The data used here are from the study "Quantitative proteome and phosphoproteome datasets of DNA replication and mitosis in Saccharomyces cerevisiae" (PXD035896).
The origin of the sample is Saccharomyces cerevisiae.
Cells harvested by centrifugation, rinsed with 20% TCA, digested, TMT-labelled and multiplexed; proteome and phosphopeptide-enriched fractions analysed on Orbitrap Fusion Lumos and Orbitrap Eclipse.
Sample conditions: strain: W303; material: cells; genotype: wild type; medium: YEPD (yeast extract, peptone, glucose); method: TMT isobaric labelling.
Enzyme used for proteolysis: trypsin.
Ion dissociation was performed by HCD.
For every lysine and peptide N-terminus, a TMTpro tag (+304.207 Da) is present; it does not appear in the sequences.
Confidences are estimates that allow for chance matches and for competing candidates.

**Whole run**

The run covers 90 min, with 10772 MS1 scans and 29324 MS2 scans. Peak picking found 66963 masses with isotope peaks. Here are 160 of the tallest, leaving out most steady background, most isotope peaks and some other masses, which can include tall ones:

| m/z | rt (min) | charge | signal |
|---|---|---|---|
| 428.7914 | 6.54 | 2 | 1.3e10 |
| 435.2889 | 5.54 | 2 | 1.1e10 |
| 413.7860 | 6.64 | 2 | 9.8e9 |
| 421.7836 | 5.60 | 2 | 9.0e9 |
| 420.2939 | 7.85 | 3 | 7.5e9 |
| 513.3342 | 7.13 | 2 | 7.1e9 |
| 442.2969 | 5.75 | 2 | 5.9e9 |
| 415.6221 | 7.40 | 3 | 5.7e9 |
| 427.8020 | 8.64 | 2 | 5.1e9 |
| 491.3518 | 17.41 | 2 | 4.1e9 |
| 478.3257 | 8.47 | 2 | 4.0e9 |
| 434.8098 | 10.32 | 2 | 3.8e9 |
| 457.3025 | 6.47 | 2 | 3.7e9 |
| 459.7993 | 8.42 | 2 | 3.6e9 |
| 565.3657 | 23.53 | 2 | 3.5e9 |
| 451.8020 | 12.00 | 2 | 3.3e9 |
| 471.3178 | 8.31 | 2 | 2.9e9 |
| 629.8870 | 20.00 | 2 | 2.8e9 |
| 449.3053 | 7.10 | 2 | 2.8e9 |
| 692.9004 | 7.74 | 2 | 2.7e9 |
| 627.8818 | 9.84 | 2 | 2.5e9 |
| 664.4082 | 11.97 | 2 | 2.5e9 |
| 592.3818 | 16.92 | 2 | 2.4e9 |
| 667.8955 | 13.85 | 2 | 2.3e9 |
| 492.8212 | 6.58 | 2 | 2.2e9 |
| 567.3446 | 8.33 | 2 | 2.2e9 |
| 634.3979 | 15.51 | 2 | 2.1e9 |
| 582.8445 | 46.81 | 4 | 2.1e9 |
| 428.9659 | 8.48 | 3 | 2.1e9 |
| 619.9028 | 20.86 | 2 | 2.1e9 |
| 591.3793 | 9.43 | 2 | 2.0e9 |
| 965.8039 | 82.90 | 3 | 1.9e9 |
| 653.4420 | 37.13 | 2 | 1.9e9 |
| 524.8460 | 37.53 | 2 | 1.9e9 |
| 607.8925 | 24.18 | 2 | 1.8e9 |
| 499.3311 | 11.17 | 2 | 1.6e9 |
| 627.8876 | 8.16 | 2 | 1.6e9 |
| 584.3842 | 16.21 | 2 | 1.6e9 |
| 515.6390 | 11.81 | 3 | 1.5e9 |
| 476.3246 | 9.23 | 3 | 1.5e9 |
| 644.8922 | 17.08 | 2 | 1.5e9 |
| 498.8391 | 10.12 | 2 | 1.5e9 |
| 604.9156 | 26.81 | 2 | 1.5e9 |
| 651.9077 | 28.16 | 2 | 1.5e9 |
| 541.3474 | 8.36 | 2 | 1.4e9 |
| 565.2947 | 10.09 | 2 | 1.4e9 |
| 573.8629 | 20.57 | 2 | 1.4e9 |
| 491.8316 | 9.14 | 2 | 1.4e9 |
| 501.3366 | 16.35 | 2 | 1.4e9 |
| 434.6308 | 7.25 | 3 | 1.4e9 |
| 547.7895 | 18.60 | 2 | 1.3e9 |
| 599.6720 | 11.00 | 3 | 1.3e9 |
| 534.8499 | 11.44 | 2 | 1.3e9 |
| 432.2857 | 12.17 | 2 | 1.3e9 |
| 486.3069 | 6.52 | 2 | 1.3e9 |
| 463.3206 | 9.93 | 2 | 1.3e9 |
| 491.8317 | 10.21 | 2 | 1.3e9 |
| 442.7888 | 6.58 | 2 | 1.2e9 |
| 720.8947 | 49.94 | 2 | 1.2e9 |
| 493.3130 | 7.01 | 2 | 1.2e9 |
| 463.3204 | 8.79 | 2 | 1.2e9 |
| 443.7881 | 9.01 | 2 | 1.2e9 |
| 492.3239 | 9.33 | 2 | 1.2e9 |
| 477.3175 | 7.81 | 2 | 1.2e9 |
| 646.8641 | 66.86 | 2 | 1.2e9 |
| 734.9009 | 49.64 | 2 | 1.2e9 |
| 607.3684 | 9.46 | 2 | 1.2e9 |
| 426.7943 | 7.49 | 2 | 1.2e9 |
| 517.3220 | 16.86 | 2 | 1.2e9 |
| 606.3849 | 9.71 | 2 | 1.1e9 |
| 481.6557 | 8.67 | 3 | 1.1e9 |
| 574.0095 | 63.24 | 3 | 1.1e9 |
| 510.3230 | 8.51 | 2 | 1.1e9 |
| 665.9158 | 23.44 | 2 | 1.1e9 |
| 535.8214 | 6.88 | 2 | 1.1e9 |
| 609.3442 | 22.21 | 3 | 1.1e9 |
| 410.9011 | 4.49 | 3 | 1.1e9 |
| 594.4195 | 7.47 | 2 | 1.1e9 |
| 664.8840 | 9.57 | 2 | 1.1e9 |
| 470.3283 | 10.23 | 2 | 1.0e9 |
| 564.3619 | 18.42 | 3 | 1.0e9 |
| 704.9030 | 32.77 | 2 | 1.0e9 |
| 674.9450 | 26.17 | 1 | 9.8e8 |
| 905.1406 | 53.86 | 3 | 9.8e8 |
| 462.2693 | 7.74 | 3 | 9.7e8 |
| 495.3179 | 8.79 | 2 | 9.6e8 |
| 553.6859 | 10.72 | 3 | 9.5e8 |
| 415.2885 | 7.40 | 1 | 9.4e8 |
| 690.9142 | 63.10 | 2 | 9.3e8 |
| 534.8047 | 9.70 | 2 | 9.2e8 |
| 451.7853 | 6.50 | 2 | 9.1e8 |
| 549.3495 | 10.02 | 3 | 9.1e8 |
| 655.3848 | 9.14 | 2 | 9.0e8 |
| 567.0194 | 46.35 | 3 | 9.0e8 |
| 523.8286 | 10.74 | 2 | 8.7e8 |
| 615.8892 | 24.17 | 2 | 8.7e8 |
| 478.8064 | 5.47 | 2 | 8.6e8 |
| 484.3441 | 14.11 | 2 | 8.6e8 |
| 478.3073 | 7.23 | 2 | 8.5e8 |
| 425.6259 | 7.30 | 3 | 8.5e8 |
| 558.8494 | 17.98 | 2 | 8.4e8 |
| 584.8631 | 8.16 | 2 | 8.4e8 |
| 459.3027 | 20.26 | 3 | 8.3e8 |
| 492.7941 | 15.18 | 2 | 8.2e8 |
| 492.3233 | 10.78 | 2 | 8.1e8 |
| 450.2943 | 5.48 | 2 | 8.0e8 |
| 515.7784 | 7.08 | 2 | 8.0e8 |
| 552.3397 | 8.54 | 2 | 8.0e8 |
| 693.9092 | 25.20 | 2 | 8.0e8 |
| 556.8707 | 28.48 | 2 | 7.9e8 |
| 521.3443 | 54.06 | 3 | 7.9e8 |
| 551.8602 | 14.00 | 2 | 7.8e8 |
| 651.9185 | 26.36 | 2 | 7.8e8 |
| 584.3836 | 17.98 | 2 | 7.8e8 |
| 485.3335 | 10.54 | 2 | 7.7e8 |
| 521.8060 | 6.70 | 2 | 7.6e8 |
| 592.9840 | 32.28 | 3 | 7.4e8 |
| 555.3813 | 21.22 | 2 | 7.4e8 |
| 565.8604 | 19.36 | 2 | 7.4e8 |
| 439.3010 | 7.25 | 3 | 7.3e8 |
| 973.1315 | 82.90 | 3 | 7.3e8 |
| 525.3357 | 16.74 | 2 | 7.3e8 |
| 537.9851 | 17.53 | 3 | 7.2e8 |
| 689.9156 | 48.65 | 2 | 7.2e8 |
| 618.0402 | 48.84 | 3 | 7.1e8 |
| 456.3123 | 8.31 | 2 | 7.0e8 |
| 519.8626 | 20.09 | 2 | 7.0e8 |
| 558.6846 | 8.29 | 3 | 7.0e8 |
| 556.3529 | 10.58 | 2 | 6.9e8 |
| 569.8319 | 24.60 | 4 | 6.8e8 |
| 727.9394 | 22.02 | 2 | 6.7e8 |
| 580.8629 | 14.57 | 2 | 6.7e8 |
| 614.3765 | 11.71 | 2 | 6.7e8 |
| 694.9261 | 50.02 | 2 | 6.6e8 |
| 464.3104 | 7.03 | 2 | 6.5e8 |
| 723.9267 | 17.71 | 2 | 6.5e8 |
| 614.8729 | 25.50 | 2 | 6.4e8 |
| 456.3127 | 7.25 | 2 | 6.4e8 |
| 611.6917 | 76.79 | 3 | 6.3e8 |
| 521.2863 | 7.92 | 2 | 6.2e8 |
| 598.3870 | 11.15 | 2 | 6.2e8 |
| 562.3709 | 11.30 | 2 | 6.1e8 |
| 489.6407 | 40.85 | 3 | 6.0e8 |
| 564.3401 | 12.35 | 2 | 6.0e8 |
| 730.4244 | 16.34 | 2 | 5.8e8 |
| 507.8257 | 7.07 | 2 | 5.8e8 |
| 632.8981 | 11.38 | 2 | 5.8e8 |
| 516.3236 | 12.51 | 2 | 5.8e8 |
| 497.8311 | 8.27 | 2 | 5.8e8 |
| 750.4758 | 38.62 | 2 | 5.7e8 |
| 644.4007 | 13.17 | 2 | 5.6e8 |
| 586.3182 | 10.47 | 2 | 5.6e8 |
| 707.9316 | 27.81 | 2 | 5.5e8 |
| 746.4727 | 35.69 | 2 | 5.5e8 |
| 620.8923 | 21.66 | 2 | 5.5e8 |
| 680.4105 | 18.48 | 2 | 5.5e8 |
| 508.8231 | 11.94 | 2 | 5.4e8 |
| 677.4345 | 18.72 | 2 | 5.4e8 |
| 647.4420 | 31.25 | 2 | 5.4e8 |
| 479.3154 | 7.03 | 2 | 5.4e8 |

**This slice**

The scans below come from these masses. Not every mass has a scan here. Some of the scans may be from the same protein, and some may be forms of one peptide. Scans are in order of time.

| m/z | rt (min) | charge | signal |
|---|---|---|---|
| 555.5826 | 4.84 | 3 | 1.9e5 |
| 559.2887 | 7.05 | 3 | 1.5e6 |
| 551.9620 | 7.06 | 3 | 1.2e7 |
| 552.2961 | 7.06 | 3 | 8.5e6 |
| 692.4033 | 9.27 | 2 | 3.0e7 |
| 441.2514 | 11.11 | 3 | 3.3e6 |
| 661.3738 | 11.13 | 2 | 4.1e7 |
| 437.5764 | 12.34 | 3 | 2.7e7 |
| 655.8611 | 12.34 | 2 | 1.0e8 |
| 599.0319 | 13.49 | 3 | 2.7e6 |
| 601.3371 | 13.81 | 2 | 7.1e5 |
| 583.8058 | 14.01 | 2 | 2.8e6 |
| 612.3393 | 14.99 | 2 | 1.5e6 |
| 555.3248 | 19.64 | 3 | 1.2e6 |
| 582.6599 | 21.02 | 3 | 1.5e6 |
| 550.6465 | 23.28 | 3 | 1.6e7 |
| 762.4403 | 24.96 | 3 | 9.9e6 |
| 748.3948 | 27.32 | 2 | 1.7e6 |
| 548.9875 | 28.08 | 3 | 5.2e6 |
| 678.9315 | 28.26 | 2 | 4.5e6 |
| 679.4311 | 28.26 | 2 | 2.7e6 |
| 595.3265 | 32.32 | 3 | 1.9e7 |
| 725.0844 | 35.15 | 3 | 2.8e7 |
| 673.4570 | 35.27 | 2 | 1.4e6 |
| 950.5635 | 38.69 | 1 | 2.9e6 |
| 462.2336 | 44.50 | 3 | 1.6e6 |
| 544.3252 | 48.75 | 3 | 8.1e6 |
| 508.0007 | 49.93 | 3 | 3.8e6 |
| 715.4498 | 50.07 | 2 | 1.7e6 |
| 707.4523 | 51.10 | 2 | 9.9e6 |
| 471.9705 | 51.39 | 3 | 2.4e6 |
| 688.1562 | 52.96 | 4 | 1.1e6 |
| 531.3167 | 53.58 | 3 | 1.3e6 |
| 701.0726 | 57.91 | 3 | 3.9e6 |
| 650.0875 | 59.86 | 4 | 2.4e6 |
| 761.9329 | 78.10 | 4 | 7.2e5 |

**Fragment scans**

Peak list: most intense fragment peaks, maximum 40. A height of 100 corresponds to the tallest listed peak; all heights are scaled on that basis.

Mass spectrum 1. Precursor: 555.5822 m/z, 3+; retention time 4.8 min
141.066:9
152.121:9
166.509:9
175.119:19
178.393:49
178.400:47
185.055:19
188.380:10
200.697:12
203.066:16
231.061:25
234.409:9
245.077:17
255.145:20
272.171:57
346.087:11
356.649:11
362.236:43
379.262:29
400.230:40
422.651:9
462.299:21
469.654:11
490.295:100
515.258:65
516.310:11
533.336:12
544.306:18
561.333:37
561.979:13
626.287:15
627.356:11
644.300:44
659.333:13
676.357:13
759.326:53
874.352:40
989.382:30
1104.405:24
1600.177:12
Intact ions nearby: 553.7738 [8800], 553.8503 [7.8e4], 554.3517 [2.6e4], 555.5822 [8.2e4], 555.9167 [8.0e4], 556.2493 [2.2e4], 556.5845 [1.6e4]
Proposed peptide: GQADDDDEDQPR
Match probability: 99%
Source protein: UBX domain-containing protein 1 (SHP1, P34223)
Peak assignments: 175.119 y_1; 272.171 y_2; 400.230 y_3; 515.258 y_4; 644.300 y_5; 759.326 y_6; 874.352 y_7; 989.382 y_8; 1104.405 y_9; 362.236 b_1; 490.295 b_2; 561.333 b_3; 676.357 b_4; 255.145 y_2-NH3; 626.287 y_5-H2O; 544.306 b_3-NH3; 659.333 b_4-NH3; 462.299 a_2; 533.336 a_3; 203.066 int DD-CO; 231.061 int DD; 245.077 int DE; 346.087 int DDD

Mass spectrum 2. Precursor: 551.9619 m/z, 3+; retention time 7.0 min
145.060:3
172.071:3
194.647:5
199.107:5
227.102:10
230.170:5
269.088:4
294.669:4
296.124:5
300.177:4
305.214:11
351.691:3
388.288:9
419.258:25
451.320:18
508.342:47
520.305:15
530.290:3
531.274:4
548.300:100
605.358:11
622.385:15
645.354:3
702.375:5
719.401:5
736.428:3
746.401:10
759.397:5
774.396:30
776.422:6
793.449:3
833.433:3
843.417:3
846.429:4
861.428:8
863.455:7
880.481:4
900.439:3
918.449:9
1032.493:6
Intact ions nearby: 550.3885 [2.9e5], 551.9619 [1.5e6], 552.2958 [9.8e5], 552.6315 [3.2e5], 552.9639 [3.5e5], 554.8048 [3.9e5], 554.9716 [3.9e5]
Proposed peptide: NEPESGNNGK
Match probability: 99%
Source protein: Protein THO1 (THO1, P40040)
Peak assignments: 451.320 y_1; 508.342 y_2; 622.385 y_3; 736.428 y_4; 793.449 y_5; 880.481 y_6; 419.258 b_1; 548.300 b_2; 645.354 b_3; 774.396 b_4; 861.428 b_5; 918.449 b_6; 1032.493 b_7; 605.358 y_3-NH3; 719.401 y_4-NH3; 776.422 y_5-NH3; 863.455 y_6-NH3; 530.290 b_2-H2O; 531.274 b_2-NH3; 843.417 b_5-H2O; 900.439 b_6-H2O; 520.305 a_2; 746.401 a_4; 833.433 a_5; 145.060 int SG; 172.071 int GN; 199.107 int EP-CO; 227.102 int EP; 305.214 intact tag

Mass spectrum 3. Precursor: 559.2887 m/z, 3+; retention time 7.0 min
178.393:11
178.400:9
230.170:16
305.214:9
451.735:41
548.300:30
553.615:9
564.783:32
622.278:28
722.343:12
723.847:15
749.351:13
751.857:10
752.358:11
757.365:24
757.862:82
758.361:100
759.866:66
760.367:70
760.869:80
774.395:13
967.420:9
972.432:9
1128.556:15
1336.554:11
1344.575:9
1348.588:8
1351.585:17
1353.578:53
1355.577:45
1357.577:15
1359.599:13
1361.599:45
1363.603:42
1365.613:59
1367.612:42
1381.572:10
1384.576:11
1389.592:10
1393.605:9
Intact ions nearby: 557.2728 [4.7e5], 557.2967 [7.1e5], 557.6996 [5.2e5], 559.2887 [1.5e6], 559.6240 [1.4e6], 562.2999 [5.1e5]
Proposed peptide: none found

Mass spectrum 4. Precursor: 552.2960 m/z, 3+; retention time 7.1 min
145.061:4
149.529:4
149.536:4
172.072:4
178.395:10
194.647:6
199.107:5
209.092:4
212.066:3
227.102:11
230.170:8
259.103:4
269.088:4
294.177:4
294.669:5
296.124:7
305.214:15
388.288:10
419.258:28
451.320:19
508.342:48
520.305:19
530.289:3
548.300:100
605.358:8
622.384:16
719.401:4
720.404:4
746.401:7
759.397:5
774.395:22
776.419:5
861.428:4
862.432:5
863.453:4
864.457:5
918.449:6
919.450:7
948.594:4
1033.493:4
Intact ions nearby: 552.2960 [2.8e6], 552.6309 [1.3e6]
Proposed peptide: NEPESGNNGK isolated at M+1
Match probability: 99%
Source protein: Protein THO1 (THO1, P40040)
Peak assignments: 451.320 y_1; 508.342 y_2; 622.384 y_3; 419.258 b_1; 548.300 b_2; 774.395 b_4; 861.428 b_5; 918.449 b_6; 605.358 y_3-NH3; 719.401 y_4-NH3; 776.419 y_5-NH3; 863.453 y_6-NH3; 530.289 b_2-H2O; 520.305 a_2; 746.401 a_4; 145.061 int SG; 172.072 int GN; 199.107 int EP-CO; 209.092 int EP-H2O; 227.102 int EP; 259.103 int SGN; 305.214 intact tag; 720.404 y_4-NH3 iso1; 862.432 b_5 iso1; 864.457 y_6-NH3 iso1; 919.450 b_6 iso1

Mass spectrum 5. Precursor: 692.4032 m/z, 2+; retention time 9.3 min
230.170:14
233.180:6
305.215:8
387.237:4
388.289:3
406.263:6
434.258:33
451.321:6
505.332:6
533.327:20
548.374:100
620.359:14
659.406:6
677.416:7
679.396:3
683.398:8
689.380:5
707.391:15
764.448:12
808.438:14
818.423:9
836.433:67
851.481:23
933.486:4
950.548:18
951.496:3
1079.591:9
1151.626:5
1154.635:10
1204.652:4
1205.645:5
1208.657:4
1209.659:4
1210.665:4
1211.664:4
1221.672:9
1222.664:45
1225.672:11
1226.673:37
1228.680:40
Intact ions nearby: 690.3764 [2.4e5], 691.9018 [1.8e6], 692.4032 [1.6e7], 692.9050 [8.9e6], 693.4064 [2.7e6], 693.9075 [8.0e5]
Proposed peptide: EVSSEPK
Match probability: 99%
Source protein: Protein THO1 (THO1, P40040)
Peak assignments: 451.321 y_1; 548.374 y_2; 677.416 y_3; 764.448 y_4; 851.481 y_5; 950.548 y_6; 434.258 b_1; 533.327 b_2; 620.359 b_3; 707.391 b_4; 836.433 b_5; 933.486 b_6; 659.406 y_3-H2O; 689.380 b_4-H2O; 818.423 b_5-H2O; 406.263 a_1; 505.332 a_2; 679.396 a_4; 808.438 a_5; 683.398 precursor-H2O^2; 305.215 intact tag

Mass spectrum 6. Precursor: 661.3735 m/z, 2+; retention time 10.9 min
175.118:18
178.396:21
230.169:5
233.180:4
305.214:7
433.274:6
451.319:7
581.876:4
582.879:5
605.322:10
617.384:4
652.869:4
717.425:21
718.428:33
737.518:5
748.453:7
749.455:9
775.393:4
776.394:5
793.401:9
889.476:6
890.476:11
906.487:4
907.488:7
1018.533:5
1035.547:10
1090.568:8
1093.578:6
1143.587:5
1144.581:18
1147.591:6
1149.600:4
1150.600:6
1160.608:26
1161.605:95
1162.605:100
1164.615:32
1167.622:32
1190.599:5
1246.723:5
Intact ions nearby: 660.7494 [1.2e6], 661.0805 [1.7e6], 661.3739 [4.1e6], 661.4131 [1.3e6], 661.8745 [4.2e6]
Proposed peptide: QGDTSIQIR
Match probability: 90%
Source protein: UBX domain-containing protein 1 (SHP1, P34223)
Peak assignments: 175.118 y_1; 717.425 y_6; 889.476 y_8; 433.274 b_1; 605.322 b_3; 793.401 b_5; 906.487 b_6; 775.393 b_5-H2O; 305.214 intact tag

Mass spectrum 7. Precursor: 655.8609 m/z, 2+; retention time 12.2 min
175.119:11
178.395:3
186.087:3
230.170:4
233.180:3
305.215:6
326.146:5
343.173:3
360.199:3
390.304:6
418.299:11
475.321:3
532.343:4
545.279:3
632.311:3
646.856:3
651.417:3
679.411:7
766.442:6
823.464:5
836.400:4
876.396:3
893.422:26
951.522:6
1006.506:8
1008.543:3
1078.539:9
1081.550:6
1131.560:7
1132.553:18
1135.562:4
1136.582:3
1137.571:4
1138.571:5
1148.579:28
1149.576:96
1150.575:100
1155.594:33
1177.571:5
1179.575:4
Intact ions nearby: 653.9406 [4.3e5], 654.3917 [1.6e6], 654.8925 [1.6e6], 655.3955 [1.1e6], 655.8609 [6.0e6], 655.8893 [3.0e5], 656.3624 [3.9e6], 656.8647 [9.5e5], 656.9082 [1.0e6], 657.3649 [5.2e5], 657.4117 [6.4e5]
Proposed peptide: LGGFSGQGQR
Match probability: 99%
Source protein: UBX domain-containing protein 1 (SHP1, P34223)
Peak assignments: 175.119 y_1; 360.199 y_3; 545.279 y_5; 632.311 y_6; 836.400 y_8; 893.422 y_9; 418.299 b_1; 475.321 b_2; 532.343 b_3; 679.411 b_4; 766.442 b_5; 823.464 b_6; 951.522 b_7; 1008.543 b_8; 343.173 y_3-NH3; 876.396 y_9-NH3; 390.304 a_1; 651.417 a_4; 646.856 precursor-H2O^2; 305.215 intact tag

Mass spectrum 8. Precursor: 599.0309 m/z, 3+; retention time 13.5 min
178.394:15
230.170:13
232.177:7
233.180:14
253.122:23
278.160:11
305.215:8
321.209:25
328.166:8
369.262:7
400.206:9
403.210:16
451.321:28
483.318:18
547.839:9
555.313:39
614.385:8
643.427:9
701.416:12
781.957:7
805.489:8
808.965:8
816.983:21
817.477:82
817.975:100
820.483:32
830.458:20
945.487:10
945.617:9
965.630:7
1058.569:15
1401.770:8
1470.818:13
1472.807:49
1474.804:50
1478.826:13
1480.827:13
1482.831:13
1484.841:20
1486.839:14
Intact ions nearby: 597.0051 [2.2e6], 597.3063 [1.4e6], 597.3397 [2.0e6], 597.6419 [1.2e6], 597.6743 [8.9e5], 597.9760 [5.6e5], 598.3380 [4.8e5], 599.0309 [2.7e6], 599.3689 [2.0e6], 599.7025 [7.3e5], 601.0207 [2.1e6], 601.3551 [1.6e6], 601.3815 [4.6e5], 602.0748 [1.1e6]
Proposed peptide: KLDESYK
Match probability: 99%
Source protein: UBX domain-containing protein 1 (SHP1, P34223)
Peak assignments: 451.321 y_1; 614.385 y_2; 701.416 y_3; 830.458 y_4; 945.487 y_5; 1058.569 y_6; 369.262 b_1^2; 965.630 b_3; 483.318 b_3^2; 547.839 b_4^2; 305.215 intact tag

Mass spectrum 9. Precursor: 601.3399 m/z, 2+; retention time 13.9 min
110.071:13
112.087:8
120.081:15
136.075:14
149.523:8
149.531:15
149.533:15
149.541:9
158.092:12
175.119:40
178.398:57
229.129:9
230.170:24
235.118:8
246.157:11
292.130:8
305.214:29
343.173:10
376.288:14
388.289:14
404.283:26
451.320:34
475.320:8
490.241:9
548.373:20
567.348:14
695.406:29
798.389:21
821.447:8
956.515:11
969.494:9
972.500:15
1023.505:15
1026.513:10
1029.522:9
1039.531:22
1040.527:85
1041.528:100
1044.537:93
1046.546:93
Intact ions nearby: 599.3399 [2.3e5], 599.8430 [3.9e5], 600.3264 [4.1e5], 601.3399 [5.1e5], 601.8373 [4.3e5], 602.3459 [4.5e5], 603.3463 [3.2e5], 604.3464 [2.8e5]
Proposed peptide: VYQFNAR
Match probability: 90%
Source protein: Ribosome assembly protein SQT1 (SQT1, P35184)
Peak assignments: 175.119 y_1; 246.157 y_2; 798.389 y_6; 404.283 b_1; 567.348 b_2; 695.406 b_3; 956.515 b_5; 158.092 y_1-NH3; 229.129 y_2-NH3; 343.173 y_3-NH3; 490.241 y_4-NH3; 376.288 a_1; 112.087 Imm-R-NH3; 120.081 Imm-F; 136.075 Imm-Y; 305.214 intact tag

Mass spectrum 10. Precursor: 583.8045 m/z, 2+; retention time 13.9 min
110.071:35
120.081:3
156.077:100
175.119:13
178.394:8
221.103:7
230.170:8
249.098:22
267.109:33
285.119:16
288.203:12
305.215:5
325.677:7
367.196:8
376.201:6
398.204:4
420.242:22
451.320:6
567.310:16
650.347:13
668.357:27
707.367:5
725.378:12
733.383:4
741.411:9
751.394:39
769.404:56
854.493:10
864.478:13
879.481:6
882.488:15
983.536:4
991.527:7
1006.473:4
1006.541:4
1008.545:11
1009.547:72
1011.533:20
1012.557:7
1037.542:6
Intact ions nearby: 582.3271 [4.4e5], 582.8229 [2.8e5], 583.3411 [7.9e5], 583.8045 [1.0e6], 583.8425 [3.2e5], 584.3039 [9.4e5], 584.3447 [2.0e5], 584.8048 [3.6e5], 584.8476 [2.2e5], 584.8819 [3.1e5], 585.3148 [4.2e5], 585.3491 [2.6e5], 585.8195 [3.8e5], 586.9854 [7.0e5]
Proposed peptide: DFTTIEH
Match probability: 99%
Source protein: Succinate dehydrogenase assembly factor 1, mitochondrial (SDH6, Q3E785)
Peak assignments: 156.077 y_1; 285.119 y_2; 398.204 y_3; 420.242 b_1; 567.310 b_2; 668.357 b_3; 769.404 b_4; 882.488 b_5; 1011.533 b_6; 267.109 y_2-H2O; 650.347 b_3-H2O; 751.394 b_4-H2O; 864.478 b_5-H2O; 741.411 a_4; 854.493 a_5; 983.536 a_6; 110.071 Imm-H; 120.081 Imm-F; 305.215 intact tag

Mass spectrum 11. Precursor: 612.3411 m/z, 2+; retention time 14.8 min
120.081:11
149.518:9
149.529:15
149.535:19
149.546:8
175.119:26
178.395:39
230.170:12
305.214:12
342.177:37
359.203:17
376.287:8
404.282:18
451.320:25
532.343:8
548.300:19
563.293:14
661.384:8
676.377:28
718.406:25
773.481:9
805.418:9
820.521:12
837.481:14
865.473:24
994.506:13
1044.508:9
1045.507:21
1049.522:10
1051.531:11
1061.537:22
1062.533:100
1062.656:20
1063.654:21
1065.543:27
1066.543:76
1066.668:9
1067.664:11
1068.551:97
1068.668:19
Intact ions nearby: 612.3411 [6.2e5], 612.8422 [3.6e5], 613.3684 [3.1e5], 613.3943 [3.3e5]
Proposed peptide: NEIGFPSR
Match probability: 99%
Source protein: Chromatin-remodeling complex subunit IES6 (IES6, P32617)
Peak assignments: 175.119 y_1; 359.203 y_3; 563.293 y_5; 676.377 y_6; 805.418 y_7; 548.300 b_2; 661.384 b_3; 718.406 b_4; 865.473 b_5; 342.177 y_3-NH3; 837.481 a_5; 120.081 Imm-F; 305.214 intact tag

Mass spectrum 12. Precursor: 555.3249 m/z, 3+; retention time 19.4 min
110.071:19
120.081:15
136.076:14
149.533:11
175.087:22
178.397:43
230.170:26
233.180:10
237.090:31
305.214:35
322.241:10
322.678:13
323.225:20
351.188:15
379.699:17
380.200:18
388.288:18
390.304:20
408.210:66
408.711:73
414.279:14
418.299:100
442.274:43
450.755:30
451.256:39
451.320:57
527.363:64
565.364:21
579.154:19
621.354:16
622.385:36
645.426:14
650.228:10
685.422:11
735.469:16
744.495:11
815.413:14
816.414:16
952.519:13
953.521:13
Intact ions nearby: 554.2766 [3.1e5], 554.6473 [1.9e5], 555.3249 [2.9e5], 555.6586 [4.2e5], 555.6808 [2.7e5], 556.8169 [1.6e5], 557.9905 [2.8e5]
Proposed peptide: not identified

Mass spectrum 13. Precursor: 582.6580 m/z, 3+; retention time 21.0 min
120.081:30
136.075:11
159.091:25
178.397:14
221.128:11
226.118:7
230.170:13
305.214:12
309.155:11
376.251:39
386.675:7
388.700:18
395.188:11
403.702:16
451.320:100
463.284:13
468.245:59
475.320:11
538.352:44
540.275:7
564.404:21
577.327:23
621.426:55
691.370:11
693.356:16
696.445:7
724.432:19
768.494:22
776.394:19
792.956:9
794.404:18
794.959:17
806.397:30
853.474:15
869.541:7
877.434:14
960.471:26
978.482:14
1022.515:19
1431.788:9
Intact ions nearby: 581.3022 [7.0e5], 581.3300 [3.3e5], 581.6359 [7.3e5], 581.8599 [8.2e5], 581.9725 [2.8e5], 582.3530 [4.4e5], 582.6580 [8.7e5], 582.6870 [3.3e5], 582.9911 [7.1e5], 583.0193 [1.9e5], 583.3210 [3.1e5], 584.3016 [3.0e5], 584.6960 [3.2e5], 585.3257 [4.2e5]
Proposed peptide: ASNNDATFGIK
Match probability: 90%
Source protein: Glucose-signaling factor 2 (GSF2, Q04697)
Peak assignments: 451.320 y_1; 564.404 y_2; 621.426 y_3; 768.494 y_4; 869.541 y_5; 376.251 b_1; 463.284 b_2; 577.327 b_3; 691.370 b_4; 806.397 b_5; 877.434 b_6; 978.482 b_7; 960.471 b_7-H2O; 120.081 Imm-F; 305.214 intact tag

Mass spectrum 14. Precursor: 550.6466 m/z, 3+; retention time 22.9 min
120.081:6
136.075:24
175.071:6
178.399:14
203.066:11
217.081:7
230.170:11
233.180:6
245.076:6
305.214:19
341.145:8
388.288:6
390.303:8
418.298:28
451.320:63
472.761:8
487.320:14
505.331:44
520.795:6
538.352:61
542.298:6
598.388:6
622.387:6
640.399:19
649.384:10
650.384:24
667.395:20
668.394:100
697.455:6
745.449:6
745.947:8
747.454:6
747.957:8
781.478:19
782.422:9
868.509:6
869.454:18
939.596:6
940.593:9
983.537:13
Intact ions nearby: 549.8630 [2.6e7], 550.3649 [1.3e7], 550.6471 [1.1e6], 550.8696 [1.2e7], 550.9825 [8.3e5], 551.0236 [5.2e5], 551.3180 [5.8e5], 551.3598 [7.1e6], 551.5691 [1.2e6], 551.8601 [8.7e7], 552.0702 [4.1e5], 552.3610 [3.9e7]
Proposed peptide: ISYISDESK
Match probability: 99%
Source protein: Transaldolase (TAL1, P15019)
Peak assignments: 451.320 y_1; 538.352 y_2; 667.395 y_3; 782.422 y_4; 869.454 y_5; 418.298 b_1; 505.331 b_2; 668.394 b_3; 781.478 b_4; 868.509 b_5; 983.537 b_6; 649.384 y_3-H2O; 487.320 b_2-H2O; 650.384 b_3-H2O; 390.303 a_1; 640.399 a_3; 175.071 int SD-CO; 203.066 int SD; 217.081 int ES; 245.076 int DE; 136.075 Imm-Y; 305.214 intact tag

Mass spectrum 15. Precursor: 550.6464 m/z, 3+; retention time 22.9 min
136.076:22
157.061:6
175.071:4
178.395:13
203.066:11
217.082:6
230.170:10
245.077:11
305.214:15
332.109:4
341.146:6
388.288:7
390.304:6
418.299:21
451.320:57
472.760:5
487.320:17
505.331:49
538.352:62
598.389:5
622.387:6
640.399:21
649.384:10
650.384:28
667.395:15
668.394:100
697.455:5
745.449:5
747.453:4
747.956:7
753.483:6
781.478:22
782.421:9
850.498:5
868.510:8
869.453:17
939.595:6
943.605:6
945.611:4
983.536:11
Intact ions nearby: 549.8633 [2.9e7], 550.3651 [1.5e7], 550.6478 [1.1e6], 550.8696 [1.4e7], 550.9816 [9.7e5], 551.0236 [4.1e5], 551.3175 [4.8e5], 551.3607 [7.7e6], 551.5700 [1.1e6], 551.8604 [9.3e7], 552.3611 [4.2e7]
Same precursor as scan 14 and at about the same time. The peaks in common include that scan's b_4, b_5, b_6, y_1, y_2, y_3, y_4 and y_5.
Proposed peptide: ISYISDESK
Match probability: 99%
Source protein: Transaldolase (TAL1, P15019)
Peak assignments: 451.320 y_1; 538.352 y_2; 667.395 y_3; 782.421 y_4; 869.453 y_5; 418.299 b_1; 505.331 b_2; 668.394 b_3; 781.478 b_4; 868.510 b_5; 983.536 b_6; 649.384 y_3-H2O; 487.320 b_2-H2O; 650.384 b_3-H2O; 850.498 b_5-H2O; 390.304 a_1; 640.399 a_3; 753.483 a_4; 175.071 int SD-CO; 203.066 int SD; 217.082 int ES; 245.077 int DE; 332.109 int SDE; 136.076 Imm-Y; 305.214 intact tag

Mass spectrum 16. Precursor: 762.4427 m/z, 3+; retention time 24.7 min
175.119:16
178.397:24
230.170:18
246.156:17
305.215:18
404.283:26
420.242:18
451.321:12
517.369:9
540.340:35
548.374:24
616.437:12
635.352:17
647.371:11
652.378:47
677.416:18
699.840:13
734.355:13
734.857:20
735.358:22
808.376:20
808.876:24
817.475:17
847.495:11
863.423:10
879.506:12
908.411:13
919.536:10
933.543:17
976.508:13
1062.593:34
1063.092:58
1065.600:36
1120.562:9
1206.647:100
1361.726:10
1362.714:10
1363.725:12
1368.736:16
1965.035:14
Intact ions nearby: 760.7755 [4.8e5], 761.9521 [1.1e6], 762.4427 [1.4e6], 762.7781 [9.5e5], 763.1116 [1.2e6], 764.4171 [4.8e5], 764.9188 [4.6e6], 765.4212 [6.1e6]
Proposed peptide: DNLKPTENLPPSPVR
Match probability: 90%
Source protein: CDC5 pindle pole body anchor protein 1 (CSA1, Q06616)
Peak assignments: 175.119 y_1; 652.378 y_6; 879.506 y_8; 1206.647 y_11; 933.543 y_14^2; 420.242 b_1; 647.371 b_3; 540.340 b_4^2; 817.475 b_9^2; 635.352 y_6-NH3; 305.215 intact tag

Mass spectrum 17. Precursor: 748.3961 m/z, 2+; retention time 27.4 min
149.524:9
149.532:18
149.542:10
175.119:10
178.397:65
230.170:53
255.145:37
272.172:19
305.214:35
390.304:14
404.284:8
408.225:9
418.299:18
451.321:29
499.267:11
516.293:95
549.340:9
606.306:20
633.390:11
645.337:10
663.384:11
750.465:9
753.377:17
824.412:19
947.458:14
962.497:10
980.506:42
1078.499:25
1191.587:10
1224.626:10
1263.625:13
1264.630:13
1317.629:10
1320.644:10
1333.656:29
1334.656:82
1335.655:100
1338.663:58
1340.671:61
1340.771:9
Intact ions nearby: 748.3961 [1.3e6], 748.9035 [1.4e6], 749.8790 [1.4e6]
Proposed peptide: LMNSTEPFPR
Match probability: 99%
Source protein: Transaldolase (TAL1, P15019)
Peak assignments: 175.119 y_1; 272.172 y_2; 516.293 y_4; 645.337 y_5; 947.458 y_8; 1078.499 y_9; 418.299 b_1; 549.340 b_2; 663.384 b_3; 980.506 b_6; 1224.626 b_8; 255.145 y_2-NH3; 499.267 y_4-NH3; 962.497 b_6-H2O; 390.304 a_1; 305.214 intact tag

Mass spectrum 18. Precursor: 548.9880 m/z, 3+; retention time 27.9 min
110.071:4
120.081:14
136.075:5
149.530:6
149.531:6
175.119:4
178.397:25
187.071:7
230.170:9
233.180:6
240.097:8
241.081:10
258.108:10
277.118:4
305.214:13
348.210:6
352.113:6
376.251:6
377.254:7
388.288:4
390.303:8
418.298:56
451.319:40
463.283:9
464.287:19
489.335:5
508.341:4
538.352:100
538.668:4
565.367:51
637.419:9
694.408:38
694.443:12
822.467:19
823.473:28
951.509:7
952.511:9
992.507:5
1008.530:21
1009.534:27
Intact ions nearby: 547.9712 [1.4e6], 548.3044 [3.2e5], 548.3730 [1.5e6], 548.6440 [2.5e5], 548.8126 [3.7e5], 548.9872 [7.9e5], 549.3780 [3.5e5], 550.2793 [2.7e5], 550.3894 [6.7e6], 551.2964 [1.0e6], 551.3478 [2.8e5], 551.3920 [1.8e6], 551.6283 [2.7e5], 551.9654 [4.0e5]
Proposed peptide: LFEQEGVSK
Match probability: 99%
Source protein: Transaldolase (TAL1, P15019)
Peak assignments: 451.319 y_1; 538.352 y_2; 637.419 y_3; 694.443 y_4; 418.298 b_1; 565.367 b_2; 694.408 b_3; 822.467 b_4; 951.509 b_5; 1008.530 b_6; 390.303 a_1; 187.071 int EG; 240.097 int EQ-H2O; 258.108 int EQ; 277.118 int FE; 120.081 Imm-F; 305.214 intact tag

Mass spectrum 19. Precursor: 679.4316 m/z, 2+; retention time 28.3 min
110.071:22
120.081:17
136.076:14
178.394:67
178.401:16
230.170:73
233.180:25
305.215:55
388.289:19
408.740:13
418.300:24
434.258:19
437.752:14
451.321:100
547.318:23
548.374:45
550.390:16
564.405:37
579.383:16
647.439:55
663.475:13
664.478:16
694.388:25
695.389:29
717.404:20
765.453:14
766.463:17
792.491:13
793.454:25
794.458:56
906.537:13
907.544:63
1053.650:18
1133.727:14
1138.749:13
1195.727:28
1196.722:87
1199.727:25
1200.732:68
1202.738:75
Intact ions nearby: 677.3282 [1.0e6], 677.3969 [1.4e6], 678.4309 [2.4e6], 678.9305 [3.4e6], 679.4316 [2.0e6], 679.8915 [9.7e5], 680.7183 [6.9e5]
Proposed peptide: GANFVLK isolated at M+1
Match probability: 95%
Source protein: Chromatin-remodeling complex subunit IES6 (IES6, P32617)
Peak assignments: 451.321 y_1; 564.405 y_2; 663.475 y_3; 547.318 b_3; 694.388 b_4; 793.454 b_5; 906.537 b_6; 120.081 Imm-F; 305.215 intact tag; 664.478 y_3 iso1; 695.389 b_4 iso1; 794.458 b_5 iso1; 907.544 b_6 iso1

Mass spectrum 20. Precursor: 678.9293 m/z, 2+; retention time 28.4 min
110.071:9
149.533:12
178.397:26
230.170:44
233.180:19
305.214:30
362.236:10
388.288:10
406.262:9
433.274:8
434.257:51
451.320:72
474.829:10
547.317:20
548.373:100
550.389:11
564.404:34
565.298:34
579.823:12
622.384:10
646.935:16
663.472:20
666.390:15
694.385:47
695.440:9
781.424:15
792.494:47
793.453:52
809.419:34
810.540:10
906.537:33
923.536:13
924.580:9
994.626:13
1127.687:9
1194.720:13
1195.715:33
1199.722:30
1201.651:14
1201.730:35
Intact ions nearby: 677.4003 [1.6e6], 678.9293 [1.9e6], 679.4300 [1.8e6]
Proposed peptide: GANFVLK
Match probability: 99%
Source protein: Chromatin-remodeling complex subunit IES6 (IES6, P32617)
Peak assignments: 451.320 y_1; 564.404 y_2; 663.472 y_3; 810.540 y_4; 924.580 y_5; 362.236 b_1; 433.274 b_2; 547.317 b_3; 694.385 b_4; 793.453 b_5; 906.537 b_6; 666.390 a_4; 305.214 intact tag

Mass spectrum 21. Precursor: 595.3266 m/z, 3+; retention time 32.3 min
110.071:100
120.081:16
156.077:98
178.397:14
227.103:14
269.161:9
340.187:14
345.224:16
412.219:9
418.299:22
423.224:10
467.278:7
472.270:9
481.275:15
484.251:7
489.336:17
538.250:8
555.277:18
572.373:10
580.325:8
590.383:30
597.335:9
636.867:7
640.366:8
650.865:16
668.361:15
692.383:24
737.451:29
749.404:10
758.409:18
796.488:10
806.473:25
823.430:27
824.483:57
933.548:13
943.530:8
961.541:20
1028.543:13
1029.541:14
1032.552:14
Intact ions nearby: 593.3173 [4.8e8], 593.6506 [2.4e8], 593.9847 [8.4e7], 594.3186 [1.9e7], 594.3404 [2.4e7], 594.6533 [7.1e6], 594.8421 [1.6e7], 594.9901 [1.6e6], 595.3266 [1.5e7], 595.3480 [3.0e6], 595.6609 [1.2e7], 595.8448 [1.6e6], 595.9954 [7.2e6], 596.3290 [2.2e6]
Proposed peptide: IATFSHPELTNIH
Match probability: 99%
Source protein: Succinate dehydrogenase assembly factor 1, mitochondrial (SDH6, Q3E785)
Peak assignments: 156.077 y_1; 269.161 y_2; 484.251 y_4; 597.335 y_5; 823.430 y_7; 412.219 y_7^2; 418.299 b_1; 489.336 b_2; 590.383 b_3; 737.451 b_4; 824.483 b_5; 961.541 b_6; 481.275 b_6^2; 650.865 b_9^2; 758.409 b_11^2; 572.373 b_3-H2O; 806.473 b_5-H2O; 943.530 b_6-H2O; 472.270 b_6-H2O^2; 692.383 b_10-H2O^2; 749.404 b_11-H2O^2; 796.488 a_5; 933.548 a_6; 227.103 int PE; 340.187 int PEL; 555.277 int PELTN; 668.361 int PELTNI; 110.071 Imm-H; 120.081 Imm-F

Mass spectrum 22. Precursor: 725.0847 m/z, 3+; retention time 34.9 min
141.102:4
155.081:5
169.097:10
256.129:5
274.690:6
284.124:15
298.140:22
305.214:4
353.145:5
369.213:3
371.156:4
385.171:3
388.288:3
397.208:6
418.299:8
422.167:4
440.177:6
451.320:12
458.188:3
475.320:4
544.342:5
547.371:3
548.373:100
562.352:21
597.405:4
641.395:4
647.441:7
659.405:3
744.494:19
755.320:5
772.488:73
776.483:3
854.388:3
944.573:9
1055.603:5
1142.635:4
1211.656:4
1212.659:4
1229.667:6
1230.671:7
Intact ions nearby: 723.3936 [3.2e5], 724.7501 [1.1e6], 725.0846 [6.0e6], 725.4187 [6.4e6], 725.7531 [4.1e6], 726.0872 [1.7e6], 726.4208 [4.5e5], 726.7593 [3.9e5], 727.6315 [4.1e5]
Proposed peptide: LGSPIPGESSPAEVPK
Match probability: 99%
Source protein: UBX domain-containing protein 1 (SHP1, P34223)
Peak assignments: 451.320 y_1; 548.373 y_2; 274.690 y_2^2; 647.441 y_3; 776.483 y_4; 944.573 y_6; 418.299 b_1; 475.320 b_2; 562.352 b_3; 659.405 b_4; 772.488 b_5; 1055.603 b_8; 1142.635 b_9; 1229.667 b_10; 544.342 b_3-H2O; 641.395 b_4-H2O; 1211.656 b_10-H2O; 744.494 a_5; 141.102 int PA-CO; 155.081 int PG; 169.097 int PA; 256.129 int SPA; 284.124 int PGE; 298.140 int PAE; 371.156 int PGES; 385.171 int SPAE; 397.208 int IPGE; 458.188 int PGESS; 305.214 intact tag; 1212.659 b_10-H2O iso1; 1230.671 b_10 iso1

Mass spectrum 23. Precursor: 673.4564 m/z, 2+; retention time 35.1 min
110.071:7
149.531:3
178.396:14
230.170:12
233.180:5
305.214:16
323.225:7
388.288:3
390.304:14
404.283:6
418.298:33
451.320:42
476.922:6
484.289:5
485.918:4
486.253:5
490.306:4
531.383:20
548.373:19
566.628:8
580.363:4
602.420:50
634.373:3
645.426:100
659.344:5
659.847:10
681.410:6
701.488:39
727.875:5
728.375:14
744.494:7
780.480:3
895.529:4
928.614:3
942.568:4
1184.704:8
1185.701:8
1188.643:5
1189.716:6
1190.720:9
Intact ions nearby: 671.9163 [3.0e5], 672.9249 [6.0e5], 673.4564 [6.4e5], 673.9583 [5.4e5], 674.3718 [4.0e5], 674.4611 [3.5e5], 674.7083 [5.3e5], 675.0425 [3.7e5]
Proposed peptide: IIAVPPK
Match probability: 99%
Source protein: V-type proton ATPase subunit C (VMA5, P31412)
Peak assignments: 451.320 y_1; 548.373 y_2; 645.426 y_3; 744.494 y_4; 928.614 y_6; 418.298 b_1; 531.383 b_2; 602.420 b_3; 701.488 b_4; 390.304 a_1; 305.214 intact tag

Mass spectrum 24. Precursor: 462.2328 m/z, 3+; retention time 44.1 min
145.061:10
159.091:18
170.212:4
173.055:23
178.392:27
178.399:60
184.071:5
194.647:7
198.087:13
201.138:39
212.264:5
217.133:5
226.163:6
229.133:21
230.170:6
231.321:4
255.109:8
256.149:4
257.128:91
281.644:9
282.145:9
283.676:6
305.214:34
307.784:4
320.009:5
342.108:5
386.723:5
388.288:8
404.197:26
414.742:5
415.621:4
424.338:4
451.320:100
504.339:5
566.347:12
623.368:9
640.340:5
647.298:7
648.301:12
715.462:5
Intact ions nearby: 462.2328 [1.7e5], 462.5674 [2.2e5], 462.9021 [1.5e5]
Proposed peptide: unidentified

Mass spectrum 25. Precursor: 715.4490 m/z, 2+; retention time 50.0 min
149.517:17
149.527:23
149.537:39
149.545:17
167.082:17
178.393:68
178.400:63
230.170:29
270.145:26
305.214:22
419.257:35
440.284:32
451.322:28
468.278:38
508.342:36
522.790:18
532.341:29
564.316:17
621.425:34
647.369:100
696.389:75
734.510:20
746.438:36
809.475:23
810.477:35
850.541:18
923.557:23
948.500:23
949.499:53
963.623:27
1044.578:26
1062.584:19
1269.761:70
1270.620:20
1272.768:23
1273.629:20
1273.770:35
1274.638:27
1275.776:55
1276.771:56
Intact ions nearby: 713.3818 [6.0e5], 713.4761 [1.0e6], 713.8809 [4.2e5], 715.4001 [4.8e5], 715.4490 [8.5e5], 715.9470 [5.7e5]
Proposed peptide: YLDILGK
Match probability: 98%
Source protein: THO complex subunit MFT1 (MFT1, P33441)
Peak assignments: 451.322 y_1; 508.342 y_2; 621.425 y_3; 734.510 y_4; 468.278 b_1; 696.389 b_3; 809.475 b_4; 440.284 a_1; 305.214 intact tag

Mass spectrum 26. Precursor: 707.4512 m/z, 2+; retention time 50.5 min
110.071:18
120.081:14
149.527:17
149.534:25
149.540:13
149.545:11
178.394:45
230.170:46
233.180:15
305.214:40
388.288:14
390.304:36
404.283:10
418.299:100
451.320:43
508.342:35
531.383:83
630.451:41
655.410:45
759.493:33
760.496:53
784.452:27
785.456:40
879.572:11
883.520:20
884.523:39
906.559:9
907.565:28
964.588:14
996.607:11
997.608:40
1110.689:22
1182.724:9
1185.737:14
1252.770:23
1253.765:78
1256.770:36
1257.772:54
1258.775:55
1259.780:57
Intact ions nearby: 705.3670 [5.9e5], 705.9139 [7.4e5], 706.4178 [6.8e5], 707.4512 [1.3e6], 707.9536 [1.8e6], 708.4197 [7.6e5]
Proposed peptide: LLVEFGK
Match probability: 99%
Source protein: Transaldolase (TAL1, P15019)
Peak assignments: 451.320 y_1; 508.342 y_2; 655.410 y_3; 784.452 y_4; 883.520 y_5; 996.607 y_6; 418.299 b_1; 531.383 b_2; 630.451 b_3; 759.493 b_4; 906.559 b_5; 390.304 a_1; 120.081 Imm-F; 305.214 intact tag

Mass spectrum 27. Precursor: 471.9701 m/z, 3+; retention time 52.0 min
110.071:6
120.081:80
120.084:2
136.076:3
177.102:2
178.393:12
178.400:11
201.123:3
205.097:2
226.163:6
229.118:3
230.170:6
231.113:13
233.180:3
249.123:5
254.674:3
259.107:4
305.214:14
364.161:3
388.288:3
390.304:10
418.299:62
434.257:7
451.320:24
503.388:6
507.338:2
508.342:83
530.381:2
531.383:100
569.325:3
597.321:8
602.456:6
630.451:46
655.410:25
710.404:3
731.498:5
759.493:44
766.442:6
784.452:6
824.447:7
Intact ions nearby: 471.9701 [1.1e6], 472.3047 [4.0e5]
The same neutral mass as scan 26, at another charge, but 2 min later. The peaks in common include that scan's b_1, b_2, b_3, b_4, y_1, y_2, y_3 and y_4.
Proposed peptide: LLVEFGK
Match probability: 99%
Source protein: Transaldolase (TAL1, P15019)
Peak assignments: 451.320 y_1; 226.163 y_1^2; 508.342 y_2; 254.674 y_2^2; 655.410 y_3; 784.452 y_4; 418.299 b_1; 531.383 b_2; 630.451 b_3; 759.493 b_4; 766.442 y_4-H2O; 390.304 a_1; 503.388 a_2; 602.456 a_3; 731.498 a_4; 177.102 int FG-CO; 201.123 int VE-CO; 205.097 int FG; 229.118 int VE; 120.081 Imm-F; 305.214 intact tag

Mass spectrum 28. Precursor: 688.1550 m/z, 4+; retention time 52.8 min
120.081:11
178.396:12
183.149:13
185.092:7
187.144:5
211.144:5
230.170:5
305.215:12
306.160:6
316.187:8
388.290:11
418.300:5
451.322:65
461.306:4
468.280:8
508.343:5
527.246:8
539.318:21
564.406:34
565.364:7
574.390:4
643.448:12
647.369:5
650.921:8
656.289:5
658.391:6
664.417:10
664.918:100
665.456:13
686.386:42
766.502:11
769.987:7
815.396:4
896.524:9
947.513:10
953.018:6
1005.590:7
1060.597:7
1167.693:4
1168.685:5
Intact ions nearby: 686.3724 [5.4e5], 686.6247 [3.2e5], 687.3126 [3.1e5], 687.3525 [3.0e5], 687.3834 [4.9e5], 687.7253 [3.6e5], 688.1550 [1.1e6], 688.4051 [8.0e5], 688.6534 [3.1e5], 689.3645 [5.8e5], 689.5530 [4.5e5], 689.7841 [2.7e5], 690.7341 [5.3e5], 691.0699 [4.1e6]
Proposed peptide: YAFPIKPISNDETTLK
Match probability: 99%
Source protein: UBX domain-containing protein 1 (SHP1, P34223)
Peak assignments: 451.322 y_1; 564.406 y_2; 665.456 y_3; 766.502 y_4; 468.280 b_1; 539.318 b_2; 686.386 b_3; 896.524 b_5; 664.918 b_6^2; 769.987 b_8^2; 658.391 a_3; 183.149 int PI-CO; 211.144 int PI; 316.187 int TTL; 527.246 int PISND; 643.448 int PIK; 656.289 int PISNDE; 120.081 Imm-F; 305.215 intact tag

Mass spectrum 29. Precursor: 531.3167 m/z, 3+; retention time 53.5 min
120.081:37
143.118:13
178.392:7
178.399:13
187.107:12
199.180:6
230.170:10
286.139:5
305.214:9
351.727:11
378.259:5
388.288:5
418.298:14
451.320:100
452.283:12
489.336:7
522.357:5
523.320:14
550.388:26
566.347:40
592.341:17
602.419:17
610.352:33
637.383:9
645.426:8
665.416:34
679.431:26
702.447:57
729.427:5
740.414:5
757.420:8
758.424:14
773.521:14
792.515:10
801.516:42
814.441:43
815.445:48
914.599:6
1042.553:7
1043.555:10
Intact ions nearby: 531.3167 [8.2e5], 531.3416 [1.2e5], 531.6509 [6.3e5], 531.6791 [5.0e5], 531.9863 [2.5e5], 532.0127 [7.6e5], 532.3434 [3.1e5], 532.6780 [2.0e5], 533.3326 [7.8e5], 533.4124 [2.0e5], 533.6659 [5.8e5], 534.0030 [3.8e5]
Proposed peptide: FASFGIDVK
Match probability: 99%
Source protein: 4-nitrophenylphosphatase (PHO13, P19881)
Peak assignments: 451.320 y_1; 550.388 y_2; 665.416 y_3; 452.283 b_1; 523.320 b_2; 610.352 b_3; 757.420 b_4; 814.441 b_5; 1042.553 b_7; 592.341 b_3-H2O; 729.427 a_4; 286.139 int GID; 120.081 Imm-F; 305.214 intact tag

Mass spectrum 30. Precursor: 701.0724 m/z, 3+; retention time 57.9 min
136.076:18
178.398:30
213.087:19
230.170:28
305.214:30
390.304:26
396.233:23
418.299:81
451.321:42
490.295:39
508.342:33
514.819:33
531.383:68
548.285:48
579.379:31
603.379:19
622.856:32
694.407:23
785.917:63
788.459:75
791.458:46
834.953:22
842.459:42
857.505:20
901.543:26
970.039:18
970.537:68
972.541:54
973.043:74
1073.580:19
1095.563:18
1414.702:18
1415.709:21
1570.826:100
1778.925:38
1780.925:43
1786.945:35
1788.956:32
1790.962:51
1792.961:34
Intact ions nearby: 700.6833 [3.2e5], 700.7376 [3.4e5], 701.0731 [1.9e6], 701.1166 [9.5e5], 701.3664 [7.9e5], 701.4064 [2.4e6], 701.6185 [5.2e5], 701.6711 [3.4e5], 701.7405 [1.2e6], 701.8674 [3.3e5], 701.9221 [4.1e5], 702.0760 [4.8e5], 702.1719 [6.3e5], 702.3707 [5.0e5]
Proposed peptide: IIPNDTDIVTLEK + a sodium ion in place of a proton (+21.982 Da) (site open)
Match probability: 40%
Source protein: Large ribosomal subunit protein uL2m (RML2, P32611), if the peptide is right
Peak assignments: 451.321 y_1; 622.856 y_8^2; 1570.826 y_11; 785.917 y_11^2; 842.459 y_12^2; 418.299 b_1; 531.383 b_2; 857.505 b_5; 1095.563 b_7; 390.304 a_1; 305.214 intact tag

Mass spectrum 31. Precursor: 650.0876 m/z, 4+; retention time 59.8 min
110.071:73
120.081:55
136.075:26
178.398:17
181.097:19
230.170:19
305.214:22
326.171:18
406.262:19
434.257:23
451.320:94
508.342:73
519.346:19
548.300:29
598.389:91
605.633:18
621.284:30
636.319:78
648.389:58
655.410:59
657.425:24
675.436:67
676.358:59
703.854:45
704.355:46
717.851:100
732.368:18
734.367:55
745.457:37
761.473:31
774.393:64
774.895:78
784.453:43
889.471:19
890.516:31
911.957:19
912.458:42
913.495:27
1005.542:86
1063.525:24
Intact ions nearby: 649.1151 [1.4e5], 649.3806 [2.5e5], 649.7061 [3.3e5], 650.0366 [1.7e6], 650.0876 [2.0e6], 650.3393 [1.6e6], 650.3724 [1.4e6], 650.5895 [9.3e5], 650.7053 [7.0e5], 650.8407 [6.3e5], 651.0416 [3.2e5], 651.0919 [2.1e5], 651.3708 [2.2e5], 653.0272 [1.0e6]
Proposed peptide: ENQVNFVNYIHEEFGK, carrying a sodium ion in place of a proton (+21.982 Da) at an undetermined site
Match probability: 90%
Source protein: Succinate dehydrogenase assembly factor 1, mitochondrial (SDH6, Q3E785)
Peak assignments: 451.320 y_1; 508.342 y_2; 655.410 y_3; 784.453 y_4; 911.957 y_12^2; 434.257 b_1; 548.300 b_2; 676.358 b_3; 889.471 b_5; 406.262 a_1; 110.071 Imm-H; 120.081 Imm-F; 136.075 Imm-Y; 305.214 intact tag

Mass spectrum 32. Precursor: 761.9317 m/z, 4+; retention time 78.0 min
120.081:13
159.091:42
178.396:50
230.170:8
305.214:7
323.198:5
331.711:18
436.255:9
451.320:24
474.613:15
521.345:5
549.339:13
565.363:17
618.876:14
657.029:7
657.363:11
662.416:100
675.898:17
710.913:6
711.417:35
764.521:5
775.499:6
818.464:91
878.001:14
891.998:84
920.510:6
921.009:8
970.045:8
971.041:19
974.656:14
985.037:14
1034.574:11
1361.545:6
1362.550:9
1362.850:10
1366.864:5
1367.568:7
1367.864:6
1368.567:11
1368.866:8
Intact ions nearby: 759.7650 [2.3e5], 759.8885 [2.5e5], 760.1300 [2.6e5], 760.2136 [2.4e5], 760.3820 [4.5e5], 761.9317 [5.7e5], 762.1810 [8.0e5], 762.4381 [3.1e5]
Proposed peptide: KLEEQNAVDFWVMALPNK
Match probability: 99%
Source protein: Protein ARG5,6, mitochondrial (ARG5,6, Q01217)
Peak assignments: 451.320 y_1; 565.363 y_2; 662.416 y_3; 331.711 y_3^2; 775.499 y_4; 618.876 b_5^2; 675.898 b_6^2; 711.417 b_7^2; 818.464 b_9^2; 891.998 b_10^2; 985.037 b_11^2; 1034.574 b_12^2; 323.198 y_3-NH3^2; 120.081 Imm-F; 159.091 Imm-W; 305.214 intact tag

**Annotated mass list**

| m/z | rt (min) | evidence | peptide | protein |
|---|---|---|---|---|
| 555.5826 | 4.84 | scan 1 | GQADDDDEDQPR | SHP1 |
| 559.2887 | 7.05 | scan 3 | unknown | - |
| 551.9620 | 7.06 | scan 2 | NEPESGNNGK | THO1 |
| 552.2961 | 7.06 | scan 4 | NEPESGNNGK isolated at M+1 | THO1 |
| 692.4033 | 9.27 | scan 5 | EVSSEPK | THO1 |
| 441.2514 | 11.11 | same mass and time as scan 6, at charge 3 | QGDTSIQIR | SHP1 |
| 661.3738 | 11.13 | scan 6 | QGDTSIQIR | SHP1 |
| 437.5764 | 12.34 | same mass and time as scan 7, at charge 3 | LGGFSGQGQR | SHP1 |
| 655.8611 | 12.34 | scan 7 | LGGFSGQGQR | SHP1 |
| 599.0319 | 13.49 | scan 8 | KLDESYK | SHP1 |
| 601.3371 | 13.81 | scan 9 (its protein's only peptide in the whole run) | VYQFNAR | SQT1 (rests on one peptide) |
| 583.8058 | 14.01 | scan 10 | DFTTIEH | SDH6 |
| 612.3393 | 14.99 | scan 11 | NEIGFPSR | IES6 |
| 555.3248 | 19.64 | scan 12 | unknown | - |
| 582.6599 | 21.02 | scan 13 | ASNNDATFGIK | GSF2 |
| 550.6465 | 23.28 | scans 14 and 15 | ISYISDESK | TAL1 |
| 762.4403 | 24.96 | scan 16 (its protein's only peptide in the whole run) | DNLKPTENLPPSPVR | CSA1 (rests on one peptide) |
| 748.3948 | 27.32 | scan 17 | LMNSTEPFPR | TAL1 |
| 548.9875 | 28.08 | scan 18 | LFEQEGVSK | TAL1 |
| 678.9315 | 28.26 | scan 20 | GANFVLK | IES6 |
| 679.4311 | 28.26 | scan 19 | GANFVLK isolated at M+1 | IES6 |
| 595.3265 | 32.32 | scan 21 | IATFSHPELTNIH | SDH6 |
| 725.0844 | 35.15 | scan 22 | LGSPIPGESSPAEVPK | SHP1 |
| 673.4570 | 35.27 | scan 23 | IIAVPPK | VMA5 |
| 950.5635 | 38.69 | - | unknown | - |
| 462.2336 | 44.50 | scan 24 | unknown | - |
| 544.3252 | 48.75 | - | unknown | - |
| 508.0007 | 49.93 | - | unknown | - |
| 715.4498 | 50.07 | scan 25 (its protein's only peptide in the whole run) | YLDILGK | MFT1 (rests on one peptide) |
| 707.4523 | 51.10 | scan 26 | LLVEFGK | TAL1 |
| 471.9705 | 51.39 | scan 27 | LLVEFGK | TAL1 |
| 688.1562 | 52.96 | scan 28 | YAFPIKPISNDETTLK | SHP1 |
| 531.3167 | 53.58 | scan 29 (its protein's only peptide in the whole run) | FASFGIDVK | PHO13 (rests on one peptide) |
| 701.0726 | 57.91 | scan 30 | IIPNDTDIVTLEK, carrying a sodium ion in place of a proton (+21.982 Da) at an undetermined site (only a guess) | RML2, if the peptide is right |
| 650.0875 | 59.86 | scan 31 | ENQVNFVNYIHEEFGK and a sodium ion in place of a proton (+21.982 Da), position not fixed by the fragments | SDH6 |
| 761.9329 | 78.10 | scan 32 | KLEEQNAVDFWVMALPNK | ARG5,6 |

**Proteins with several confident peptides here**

- Scans 1, 6, 7, 8, 22 and 28: 6 peptides of UBX domain-containing protein 1 (SHP1, P34223). These scans cover residues 135-146, 291-297, 303-328, 346-354 and 394-409 of its 423 residues.
- Scans 2, 4 and 5: 2 peptides of Protein THO1 (THO1, P40040). These scans cover residues 76-82 and 182-191 of its 218 residues.
- Scans 10, 21 and 31: 3 peptides of Succinate dehydrogenase assembly factor 1, mitochondrial (SDH6, Q3E785). These scans cover residues 29-44, 52-58 and 67-79 of its 79 residues.
- Scans 11, 19 and 20: 2 peptides of Chromatin-remodeling complex subunit IES6 (IES6, P32617). These scans cover residues 40-47 and 160-166 of its 166 residues.
- Scans 14, 15, 17, 18, 26 and 27: 4 peptides of Transaldolase (TAL1, P15019). These scans cover residues 89-95, 130-138, 264-273 and 288-296 of its 335 residues.